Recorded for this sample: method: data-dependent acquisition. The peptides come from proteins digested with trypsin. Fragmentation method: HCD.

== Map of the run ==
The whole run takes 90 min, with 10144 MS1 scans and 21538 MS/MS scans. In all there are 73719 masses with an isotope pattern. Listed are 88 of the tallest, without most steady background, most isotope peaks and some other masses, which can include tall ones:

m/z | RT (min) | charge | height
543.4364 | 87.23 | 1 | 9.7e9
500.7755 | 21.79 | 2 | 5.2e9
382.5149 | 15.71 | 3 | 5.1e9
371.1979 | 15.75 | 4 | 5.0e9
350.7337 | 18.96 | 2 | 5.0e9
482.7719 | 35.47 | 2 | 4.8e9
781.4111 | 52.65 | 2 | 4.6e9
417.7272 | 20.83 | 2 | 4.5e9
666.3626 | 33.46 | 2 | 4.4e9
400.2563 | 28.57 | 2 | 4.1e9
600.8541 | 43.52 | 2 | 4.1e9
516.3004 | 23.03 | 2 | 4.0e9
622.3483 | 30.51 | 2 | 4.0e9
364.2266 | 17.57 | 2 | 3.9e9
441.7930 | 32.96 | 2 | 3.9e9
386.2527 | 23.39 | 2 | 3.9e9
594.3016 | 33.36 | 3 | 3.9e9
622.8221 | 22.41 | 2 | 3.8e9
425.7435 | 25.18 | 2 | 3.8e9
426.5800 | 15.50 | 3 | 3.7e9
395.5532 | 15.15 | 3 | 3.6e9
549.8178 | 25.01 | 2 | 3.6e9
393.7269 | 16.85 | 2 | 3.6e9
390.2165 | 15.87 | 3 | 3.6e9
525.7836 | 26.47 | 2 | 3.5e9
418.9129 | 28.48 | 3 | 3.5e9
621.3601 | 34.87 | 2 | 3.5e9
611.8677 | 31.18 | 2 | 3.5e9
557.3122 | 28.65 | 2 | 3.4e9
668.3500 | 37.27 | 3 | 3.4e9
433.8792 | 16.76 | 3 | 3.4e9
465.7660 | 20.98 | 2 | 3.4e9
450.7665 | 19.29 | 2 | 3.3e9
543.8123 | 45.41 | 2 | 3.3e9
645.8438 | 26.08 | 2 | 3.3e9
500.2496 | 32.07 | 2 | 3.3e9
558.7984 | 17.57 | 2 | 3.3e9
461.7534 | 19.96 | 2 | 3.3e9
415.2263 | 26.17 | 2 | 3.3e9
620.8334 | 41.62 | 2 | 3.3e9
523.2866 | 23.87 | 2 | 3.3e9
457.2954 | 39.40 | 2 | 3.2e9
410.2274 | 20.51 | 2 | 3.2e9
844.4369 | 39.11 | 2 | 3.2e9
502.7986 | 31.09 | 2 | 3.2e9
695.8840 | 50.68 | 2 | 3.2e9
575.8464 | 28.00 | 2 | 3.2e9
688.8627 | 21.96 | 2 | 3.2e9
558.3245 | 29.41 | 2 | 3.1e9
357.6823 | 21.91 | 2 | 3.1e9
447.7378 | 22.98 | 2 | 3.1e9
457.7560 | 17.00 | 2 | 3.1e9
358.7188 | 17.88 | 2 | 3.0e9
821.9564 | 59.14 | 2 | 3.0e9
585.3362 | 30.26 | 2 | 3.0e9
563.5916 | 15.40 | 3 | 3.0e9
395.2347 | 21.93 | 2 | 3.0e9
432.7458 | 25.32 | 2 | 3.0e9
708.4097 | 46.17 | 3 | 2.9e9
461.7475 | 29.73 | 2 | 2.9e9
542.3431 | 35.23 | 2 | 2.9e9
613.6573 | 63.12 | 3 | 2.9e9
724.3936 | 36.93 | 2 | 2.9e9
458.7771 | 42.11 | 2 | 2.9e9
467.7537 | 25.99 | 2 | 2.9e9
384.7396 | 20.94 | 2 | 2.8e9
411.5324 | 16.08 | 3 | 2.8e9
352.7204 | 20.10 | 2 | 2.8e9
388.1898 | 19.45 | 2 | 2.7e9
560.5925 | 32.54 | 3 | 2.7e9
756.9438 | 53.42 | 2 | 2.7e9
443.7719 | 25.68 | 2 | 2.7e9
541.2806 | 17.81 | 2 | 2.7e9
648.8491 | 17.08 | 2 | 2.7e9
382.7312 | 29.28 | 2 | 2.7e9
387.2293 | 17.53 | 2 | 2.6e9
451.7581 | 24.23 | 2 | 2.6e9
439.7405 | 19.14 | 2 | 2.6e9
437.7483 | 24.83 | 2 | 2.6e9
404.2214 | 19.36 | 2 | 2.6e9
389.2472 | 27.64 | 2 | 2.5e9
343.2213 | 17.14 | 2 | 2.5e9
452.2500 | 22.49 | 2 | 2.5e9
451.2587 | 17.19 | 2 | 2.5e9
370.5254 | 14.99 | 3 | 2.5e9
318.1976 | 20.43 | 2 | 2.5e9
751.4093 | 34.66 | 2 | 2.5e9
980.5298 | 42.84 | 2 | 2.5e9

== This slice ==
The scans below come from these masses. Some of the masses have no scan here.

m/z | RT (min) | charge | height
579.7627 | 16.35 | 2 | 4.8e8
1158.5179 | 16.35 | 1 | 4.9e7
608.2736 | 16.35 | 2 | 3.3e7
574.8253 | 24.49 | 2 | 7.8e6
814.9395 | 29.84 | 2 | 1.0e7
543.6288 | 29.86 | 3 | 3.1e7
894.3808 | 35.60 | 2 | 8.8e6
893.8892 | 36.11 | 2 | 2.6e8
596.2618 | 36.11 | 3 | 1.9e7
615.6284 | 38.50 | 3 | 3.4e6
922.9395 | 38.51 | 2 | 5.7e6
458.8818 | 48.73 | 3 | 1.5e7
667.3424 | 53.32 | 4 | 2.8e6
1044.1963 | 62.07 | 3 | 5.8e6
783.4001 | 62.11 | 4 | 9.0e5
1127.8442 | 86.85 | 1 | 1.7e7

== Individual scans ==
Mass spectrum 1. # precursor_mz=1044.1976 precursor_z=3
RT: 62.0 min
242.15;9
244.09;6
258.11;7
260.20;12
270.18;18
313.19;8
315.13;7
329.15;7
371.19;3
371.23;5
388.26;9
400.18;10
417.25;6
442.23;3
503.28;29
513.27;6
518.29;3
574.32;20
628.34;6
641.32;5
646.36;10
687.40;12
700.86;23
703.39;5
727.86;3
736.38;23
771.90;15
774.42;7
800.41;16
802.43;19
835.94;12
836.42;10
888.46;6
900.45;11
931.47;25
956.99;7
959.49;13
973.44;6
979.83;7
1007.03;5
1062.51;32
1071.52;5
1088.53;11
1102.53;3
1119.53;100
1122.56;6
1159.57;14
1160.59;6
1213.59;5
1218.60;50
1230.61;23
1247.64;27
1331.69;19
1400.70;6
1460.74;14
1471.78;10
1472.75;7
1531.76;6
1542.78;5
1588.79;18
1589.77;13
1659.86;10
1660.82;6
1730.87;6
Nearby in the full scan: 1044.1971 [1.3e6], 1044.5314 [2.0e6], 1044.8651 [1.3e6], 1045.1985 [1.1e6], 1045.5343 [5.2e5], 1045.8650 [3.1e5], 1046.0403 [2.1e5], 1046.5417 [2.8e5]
What each peak is:
260.20 y2
388.26 y3
503.28 y4
574.32 y5
687.40 y6
802.43 y7
931.47 y8
1062.51 y9
1119.53 y10
1218.60 y11
1331.69 y12
1460.74 y13
1531.76 y14
1588.79 y15
1730.87 y17
270.18 b3
417.25 b4
518.29 b5
646.36 b6
703.39 b7
774.42 b8
888.46 b9
959.49 b10
1088.53 b11
1159.57 b12
1230.61 b13
1400.70 b14
700.86 b14++
736.38 b15++
1542.78 b16
771.90 b16++
800.41 b17++
835.94 b18++
900.45 b19++
956.99 b20++
371.23 y3-NH3
628.34 b6-H2O
1071.52 b11-NH3
1213.59 b13-NH3
727.86 b15-NH3++
242.15 internal AK[+42.0106]
244.09 internal DQ
258.11 internal GAE
313.19 internal AAK[+42.0106]
315.13 internal NAE
329.15 internal AGAE
371.19 internal GAEL
442.23 internal EAAK[+42.0106]
Peptide: VAVFTQGANAEAAK[+42.0106]AAGAELVGMEDLADQIK (0.90)

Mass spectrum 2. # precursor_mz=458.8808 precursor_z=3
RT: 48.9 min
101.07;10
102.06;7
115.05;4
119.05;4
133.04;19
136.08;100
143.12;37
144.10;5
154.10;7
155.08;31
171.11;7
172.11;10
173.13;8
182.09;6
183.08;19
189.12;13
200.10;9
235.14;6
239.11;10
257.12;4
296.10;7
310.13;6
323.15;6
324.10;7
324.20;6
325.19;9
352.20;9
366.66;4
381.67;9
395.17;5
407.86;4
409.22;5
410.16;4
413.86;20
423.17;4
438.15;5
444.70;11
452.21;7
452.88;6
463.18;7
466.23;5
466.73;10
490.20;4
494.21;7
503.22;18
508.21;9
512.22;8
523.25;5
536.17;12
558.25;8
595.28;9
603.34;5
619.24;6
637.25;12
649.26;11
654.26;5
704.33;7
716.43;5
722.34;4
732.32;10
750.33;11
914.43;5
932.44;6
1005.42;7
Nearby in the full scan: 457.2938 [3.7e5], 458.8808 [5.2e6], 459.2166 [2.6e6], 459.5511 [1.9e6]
What each peak is:
189.12 y2
1005.42 y9
200.10 b2
257.12 b3
637.25 b7
750.33 b8
171.11 y2-H2O
182.09 b2-H2O
183.08 b2-NH3
239.11 b3-H2O
352.20 b4-H2O
409.22 b5-H2O
619.24 b7-H2O
732.32 b8-H2O
101.07 a1
172.11 a2
722.34 a8
452.88 prec-H2O+++
115.05 internal GG
296.10 internal C[+57.0215]Y-CO
324.10 internal C[+57.0215]Y
423.17 internal C[+57.0215]YV
133.04 Imm-C(cam)
136.08 Imm-Y
Peptide: QAGLGGEIIC[+57.0215]YVA and an aluminium ion in place of three protons (+23.958 Da), position not fixed by the fragments (0.45); else QAGLGGEILC[+57.0215]YVA and an aluminium ion in place of three protons (+23.958 Da), position not fixed by the fragments (0.45)
I/L variants: identical fragment masses.

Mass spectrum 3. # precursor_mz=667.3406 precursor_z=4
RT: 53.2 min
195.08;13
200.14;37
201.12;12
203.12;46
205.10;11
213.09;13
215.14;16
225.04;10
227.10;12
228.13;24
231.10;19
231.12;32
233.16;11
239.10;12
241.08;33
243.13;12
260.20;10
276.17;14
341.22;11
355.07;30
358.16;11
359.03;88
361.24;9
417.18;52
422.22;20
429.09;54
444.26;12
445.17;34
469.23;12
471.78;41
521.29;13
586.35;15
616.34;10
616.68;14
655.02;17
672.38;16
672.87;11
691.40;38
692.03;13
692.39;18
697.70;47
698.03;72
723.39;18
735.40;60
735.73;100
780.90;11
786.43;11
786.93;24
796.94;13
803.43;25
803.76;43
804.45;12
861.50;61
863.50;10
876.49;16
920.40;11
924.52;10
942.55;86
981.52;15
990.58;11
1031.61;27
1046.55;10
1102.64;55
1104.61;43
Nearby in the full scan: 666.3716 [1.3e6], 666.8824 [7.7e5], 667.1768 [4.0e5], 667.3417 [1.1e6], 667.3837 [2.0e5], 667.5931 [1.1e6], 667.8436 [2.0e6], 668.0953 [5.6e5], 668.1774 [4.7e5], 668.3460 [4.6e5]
What each peak is:
260.20 y2
361.24 y3
942.55 y8
471.78 y8++
586.35 y10++
672.38 y12++
786.43 y14++
616.34 y16+++
981.52 y17++
697.70 y18+++
735.40 y19+++
803.43 y21+++
241.08 b2-H2O
445.17 b4-H2O
231.10 a2
358.16 internal IED
469.23 internal PELE
616.68 y16+++ M+1
698.03 y18+++ M+1
735.73 y19+++ M+1
803.76 y21+++ M+1
Peptide: EEGFIEDFKVEGDTKPELELTLK (0.99)

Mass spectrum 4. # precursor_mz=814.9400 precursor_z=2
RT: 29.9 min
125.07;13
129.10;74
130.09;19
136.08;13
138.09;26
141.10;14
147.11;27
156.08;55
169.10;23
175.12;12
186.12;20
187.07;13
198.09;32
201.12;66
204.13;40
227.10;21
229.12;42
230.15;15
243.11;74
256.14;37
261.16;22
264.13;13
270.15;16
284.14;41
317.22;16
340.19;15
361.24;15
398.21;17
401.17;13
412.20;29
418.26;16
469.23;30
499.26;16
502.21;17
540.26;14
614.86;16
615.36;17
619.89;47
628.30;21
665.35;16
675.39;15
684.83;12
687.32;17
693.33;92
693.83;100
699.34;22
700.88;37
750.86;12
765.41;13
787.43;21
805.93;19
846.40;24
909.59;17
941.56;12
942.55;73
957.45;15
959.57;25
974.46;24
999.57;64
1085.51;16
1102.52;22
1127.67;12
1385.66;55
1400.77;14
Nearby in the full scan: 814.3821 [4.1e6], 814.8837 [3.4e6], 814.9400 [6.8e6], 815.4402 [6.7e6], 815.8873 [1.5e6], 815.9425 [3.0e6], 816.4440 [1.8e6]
What each peak is:
147.11 y1
361.24 y3
942.55 y8
1127.67 y9
614.86 y10++
1400.77 y12
700.88 y12++
765.41 y13++
229.12 b2
401.17 b4
502.21 b5
687.32 b6
129.10 y1-H2O
130.09 y1-NH3
201.12 a2
805.93 prec-H2O++
340.19 internal PEL
469.23 internal PELE
615.36 y10++ M+1
Peptide: VEGDTK[+57.0215]PELELTLK (0.40); else VEGDTKPELE[+57.0215]LTLK (0.10); else VEGDTKPE[+57.0215]LELTLK (0.10)
The peaks do not settle the modification site.

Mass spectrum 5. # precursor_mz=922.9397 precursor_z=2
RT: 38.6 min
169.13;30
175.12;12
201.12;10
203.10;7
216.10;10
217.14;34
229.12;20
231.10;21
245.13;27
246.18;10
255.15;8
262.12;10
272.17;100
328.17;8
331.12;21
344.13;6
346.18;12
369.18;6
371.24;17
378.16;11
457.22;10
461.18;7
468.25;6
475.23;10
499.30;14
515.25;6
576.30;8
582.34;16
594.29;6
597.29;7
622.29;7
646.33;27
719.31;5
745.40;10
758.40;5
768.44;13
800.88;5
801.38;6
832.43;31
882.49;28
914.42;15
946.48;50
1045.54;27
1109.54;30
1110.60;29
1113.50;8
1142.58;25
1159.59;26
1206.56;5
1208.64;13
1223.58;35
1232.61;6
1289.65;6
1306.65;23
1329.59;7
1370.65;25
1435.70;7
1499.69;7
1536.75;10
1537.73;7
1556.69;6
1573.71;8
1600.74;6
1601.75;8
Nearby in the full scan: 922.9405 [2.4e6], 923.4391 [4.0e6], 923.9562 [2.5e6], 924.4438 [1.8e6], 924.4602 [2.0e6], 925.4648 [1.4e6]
What each peak is:
175.12 y1
272.17 y2
371.24 y3
499.30 y4
646.33 y5
745.40 y6
832.43 y7
946.48 y8
1109.54 y9
1223.58 y10
1370.65 y11
1499.69 y12
1600.74 y13
800.88 y13++
245.13 b2
346.18 b3
475.23 b4
622.29 b5
1573.71 b13
255.15 y2-NH3
582.34 y5-CH4SO
768.44 y7-CH4SO
1045.54 y9-CH4SO
1159.59 y10-CH4SO
1206.56 y10-NH3
1306.65 y11-CH4SO
1435.70 y12-CH4SO
1536.75 y13-CH4SO
328.17 b3-H2O
457.22 b4-H2O
719.31 b6-NH3
1556.69 b13-NH3
217.14 a2
594.29 a5
914.42 prec-NH3++
203.10 internal TE-CO
231.10 internal TE
262.12 internal FN
378.16 internal TEF
801.38 y13++ M+1
1601.75 y13 M+1
Peptide: LMTEFNYNSVM[+15.9949]QVPR (0.99)

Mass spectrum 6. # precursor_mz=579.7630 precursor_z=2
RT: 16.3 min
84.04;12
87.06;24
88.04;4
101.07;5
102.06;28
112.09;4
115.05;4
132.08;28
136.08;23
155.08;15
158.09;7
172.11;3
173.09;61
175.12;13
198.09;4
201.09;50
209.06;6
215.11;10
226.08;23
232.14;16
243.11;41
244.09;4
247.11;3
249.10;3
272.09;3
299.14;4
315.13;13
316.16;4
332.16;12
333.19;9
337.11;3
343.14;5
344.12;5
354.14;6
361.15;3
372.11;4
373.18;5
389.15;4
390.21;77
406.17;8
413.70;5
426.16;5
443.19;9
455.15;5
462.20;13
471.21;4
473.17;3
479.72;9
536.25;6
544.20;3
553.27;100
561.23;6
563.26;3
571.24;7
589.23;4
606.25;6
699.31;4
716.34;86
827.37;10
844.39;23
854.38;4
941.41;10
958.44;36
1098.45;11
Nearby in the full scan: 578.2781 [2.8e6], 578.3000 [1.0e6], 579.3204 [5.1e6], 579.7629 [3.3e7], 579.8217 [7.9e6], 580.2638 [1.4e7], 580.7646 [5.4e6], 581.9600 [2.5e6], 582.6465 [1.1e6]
What each peak is:
175.12 y1
232.14 y2
333.19 y3
390.21 y4
553.27 y5
716.34 y6
844.39 y7
958.44 y8
479.72 y8++
201.09 b2
315.13 b3
443.19 b4
606.25 b5
158.09 y1-NH3
215.11 y2-NH3
316.16 y3-NH3
373.18 y4-NH3
536.25 y5-NH3
699.31 y6-NH3
827.37 y7-NH3
413.70 y7-H2O++
941.41 y8-NH3
471.21 y8-NH3++
426.16 b4-NH3
589.23 b5-NH3
173.09 a2
571.24 prec-NH3++
243.11 internal NQ
406.17 internal NQY
84.04 Imm-E-H2O
87.06 Imm-N
101.07 Imm-Q
102.06 Imm-E
112.09 Imm-R-NH3
136.08 Imm-Y
Peptide: AENQYYGTGR (0.99)

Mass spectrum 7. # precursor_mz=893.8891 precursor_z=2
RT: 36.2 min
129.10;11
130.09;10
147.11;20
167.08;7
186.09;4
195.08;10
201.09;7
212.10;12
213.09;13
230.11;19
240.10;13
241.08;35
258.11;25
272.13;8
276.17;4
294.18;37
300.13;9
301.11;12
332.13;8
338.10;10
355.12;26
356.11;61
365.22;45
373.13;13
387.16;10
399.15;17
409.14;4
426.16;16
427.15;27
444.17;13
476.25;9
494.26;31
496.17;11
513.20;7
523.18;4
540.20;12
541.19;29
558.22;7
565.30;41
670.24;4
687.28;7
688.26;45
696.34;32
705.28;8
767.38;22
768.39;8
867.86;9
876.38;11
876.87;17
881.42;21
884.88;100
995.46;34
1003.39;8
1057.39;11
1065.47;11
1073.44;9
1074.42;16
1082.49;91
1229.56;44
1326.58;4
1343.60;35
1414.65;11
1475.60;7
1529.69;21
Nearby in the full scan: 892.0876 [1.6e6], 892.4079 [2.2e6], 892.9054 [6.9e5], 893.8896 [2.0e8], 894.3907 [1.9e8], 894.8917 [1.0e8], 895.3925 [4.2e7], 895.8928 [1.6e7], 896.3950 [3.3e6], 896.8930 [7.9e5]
What each peak is:
147.11 y1
294.18 y2
365.22 y3
494.26 y4
565.30 y5
696.34 y6
767.38 y7
881.42 y8
995.46 y9
1082.49 y10
1229.56 y11
1343.60 y12
1414.65 y13
258.11 b2
373.13 b3
444.17 b4
558.22 b5
705.28 b6
129.10 y1-H2O
130.09 y1-NH3
276.17 y2-H2O
476.25 y4-H2O
1065.47 y10-NH3
1326.58 y12-NH3
240.10 b2-H2O
241.08 b2-NH3
355.12 b3-H2O
356.11 b3-NH3
426.16 b4-H2O
427.15 b4-NH3
540.20 b5-H2O
541.19 b5-NH3
687.28 b6-H2O
688.26 b6-NH3
1073.44 b10-H2O
230.11 a2
884.88 prec-H2O++
186.09 internal AN
201.09 internal AE
272.13 internal AEA
300.13 internal NNA
301.11 internal DAN
332.13 internal MAE
387.16 internal SNNA
Peptide: QEDANFSNNAMAEAFK (0.99)

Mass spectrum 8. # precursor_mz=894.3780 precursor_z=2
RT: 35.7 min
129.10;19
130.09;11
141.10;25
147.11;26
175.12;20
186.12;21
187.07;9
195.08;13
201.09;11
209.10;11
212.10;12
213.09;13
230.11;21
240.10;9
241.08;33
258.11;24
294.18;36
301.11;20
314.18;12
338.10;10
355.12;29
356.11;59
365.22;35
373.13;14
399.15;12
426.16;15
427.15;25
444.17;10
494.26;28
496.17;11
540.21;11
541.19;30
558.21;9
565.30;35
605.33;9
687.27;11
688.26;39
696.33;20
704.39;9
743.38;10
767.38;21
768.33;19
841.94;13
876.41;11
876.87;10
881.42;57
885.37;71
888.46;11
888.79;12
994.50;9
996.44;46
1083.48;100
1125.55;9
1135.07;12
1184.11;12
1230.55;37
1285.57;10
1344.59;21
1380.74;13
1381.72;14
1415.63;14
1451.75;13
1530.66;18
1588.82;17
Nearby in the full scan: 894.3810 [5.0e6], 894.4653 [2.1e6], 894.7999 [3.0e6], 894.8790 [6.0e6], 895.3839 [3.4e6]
Compared with scan 7, the neutral mass is about 0.98 Da heavier. Recurring here: that scan's y1, y2, y3, y4, y5, y6, y7 and y8. Moved by the same mass: that scan's y9 to 996.44, y10 to 1083.48, y11 to 1230.55, y12 to 1344.59, y13 to 1415.63.
What each peak is:
147.11 y1
294.18 y2
365.22 y3
494.26 y4
565.30 y5
696.33 y6
767.38 y7
881.42 y8
996.44 y9
1083.48 y10
1230.55 y11
1344.59 y12
1415.63 y13
1530.66 y14
258.11 b2
373.13 b3
444.17 b4
558.21 b5
129.10 y1-H2O
130.09 y1-NH3
240.10 b2-H2O
241.08 b2-NH3
355.12 b3-H2O
356.11 b3-NH3
426.16 b4-H2O
427.15 b4-NH3
540.21 b5-H2O
541.19 b5-NH3
687.27 b6-H2O
688.26 b6-NH3
230.11 a2
885.37 prec-H2O++
187.07 internal DA
201.09 internal AE
301.11 internal DAN
Peptide: QEDANFSN[+0.9840]NAMAEAFK (0.95); else QEDANFSNN[+0.9840]AMAEAFK (0.05)
The peaks do not settle the modification site.

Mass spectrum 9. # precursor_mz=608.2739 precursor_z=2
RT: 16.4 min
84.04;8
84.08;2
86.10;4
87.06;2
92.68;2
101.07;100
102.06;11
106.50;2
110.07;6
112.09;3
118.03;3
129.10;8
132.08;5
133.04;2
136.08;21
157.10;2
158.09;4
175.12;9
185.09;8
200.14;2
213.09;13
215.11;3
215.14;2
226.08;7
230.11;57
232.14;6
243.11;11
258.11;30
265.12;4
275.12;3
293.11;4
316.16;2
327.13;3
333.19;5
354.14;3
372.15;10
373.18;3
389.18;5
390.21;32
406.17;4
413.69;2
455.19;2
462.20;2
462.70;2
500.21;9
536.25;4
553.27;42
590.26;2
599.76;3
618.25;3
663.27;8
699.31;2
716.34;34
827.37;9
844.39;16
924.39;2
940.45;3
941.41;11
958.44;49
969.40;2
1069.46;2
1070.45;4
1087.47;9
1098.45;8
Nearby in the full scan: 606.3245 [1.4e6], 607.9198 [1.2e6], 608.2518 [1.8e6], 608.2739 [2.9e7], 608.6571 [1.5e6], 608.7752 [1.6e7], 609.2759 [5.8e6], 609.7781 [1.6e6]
Against scan 6, the neutral mass is about 57.02 Da heavier. Shared peaks include that scan's y1, y2, y3, y4, y5, y6, y7 and y8. Shifted by that mass: that scan's b2 to 258.11, b3 to 372.15, b4 to 500.21, b5 to 663.27.
What each peak is:
175.12 y1
232.14 y2
333.19 y3
390.21 y4
553.27 y5
716.34 y6
844.39 y7
958.44 y8
1087.47 y9
258.11 b2
372.15 b3
500.21 b4
663.27 b5
158.09 y1-NH3
215.11 y2-NH3
316.16 y3-NH3
373.18 y4-NH3
536.25 y5-NH3
699.31 y6-NH3
827.37 y7-NH3
413.69 y7-H2O++
941.41 y8-NH3
1069.46 y9-H2O
1070.45 y9-NH3
354.14 b3-H2O
101.07 a1
230.11 a2
599.76 prec-NH3++
243.11 internal NQ
406.17 internal NQY
455.19 internal QYY
84.04 Imm-E-H2O
87.06 Imm-N
102.06 Imm-E
112.09 Imm-R-NH3
136.08 Imm-Y
Peptide: [+57.0215]-AENQYYGTGR (0.85)

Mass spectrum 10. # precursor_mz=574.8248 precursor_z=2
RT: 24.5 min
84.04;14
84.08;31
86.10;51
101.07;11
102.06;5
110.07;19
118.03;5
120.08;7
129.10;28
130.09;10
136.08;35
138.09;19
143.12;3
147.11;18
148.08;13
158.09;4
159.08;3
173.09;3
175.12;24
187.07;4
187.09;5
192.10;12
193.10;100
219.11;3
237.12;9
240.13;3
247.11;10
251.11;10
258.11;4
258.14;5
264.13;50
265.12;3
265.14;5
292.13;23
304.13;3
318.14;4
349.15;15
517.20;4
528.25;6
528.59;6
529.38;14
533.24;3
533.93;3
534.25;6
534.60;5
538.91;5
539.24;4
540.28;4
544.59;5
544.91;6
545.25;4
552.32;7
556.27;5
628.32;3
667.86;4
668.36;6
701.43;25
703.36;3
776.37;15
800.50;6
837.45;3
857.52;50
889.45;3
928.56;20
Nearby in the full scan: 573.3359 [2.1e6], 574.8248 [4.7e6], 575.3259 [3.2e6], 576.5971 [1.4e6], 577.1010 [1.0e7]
What each peak is: nothing assigned
Peptide: unknown

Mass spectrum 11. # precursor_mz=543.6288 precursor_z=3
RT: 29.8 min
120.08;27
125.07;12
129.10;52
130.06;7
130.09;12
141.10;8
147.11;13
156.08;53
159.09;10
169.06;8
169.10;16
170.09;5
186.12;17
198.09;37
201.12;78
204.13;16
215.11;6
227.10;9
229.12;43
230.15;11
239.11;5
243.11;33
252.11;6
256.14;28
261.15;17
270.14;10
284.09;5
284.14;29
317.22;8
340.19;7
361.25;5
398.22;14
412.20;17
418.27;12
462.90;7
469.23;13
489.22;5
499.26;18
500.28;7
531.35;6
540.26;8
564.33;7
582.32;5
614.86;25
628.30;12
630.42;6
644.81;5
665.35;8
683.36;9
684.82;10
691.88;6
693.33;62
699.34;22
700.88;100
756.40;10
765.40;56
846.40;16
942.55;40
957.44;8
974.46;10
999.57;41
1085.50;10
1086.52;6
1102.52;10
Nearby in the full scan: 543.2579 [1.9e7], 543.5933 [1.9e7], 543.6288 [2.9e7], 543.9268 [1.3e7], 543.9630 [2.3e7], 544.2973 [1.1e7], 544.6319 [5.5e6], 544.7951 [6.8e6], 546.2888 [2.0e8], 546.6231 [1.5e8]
What each peak is: nothing assigned
Peptide: no peptide assigned

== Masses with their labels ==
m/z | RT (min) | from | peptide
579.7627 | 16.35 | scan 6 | AENQYYGTGR
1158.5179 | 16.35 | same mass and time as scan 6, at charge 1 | AENQYYGTGR
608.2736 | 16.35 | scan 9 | [+57.0215]-AENQYYGTGR
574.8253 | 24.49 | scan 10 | no label
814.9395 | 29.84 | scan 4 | VEGDTK[+57.0215]PELELTLK (only a guess)
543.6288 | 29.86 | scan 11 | no label
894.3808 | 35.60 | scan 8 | QEDANFSN[+0.9840]NAMAEAFK (site uncertain)
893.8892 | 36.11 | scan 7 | QEDANFSNNAMAEAFK
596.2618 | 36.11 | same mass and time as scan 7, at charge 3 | QEDANFSNNAMAEAFK
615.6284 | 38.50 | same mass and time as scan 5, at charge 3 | LMTEFNYNSVM[+15.9949]QVPR
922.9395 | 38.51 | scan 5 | LMTEFNYNSVM[+15.9949]QVPR
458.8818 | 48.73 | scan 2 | QAGLGGEIIC[+57.0215]YVA and an aluminium ion in place of three protons (+23.958 Da), position not fixed by the fragments (I or L uncertain)
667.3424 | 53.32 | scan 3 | EEGFIEDFKVEGDTKPELELTLK
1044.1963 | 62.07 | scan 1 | VAVFTQGANAEAAK[+42.0106]AAGAELVGMEDLADQIK
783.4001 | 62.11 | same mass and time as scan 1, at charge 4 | VAVFTQGANAEAAK[+42.0106]AAGAELVGMEDLADQIK
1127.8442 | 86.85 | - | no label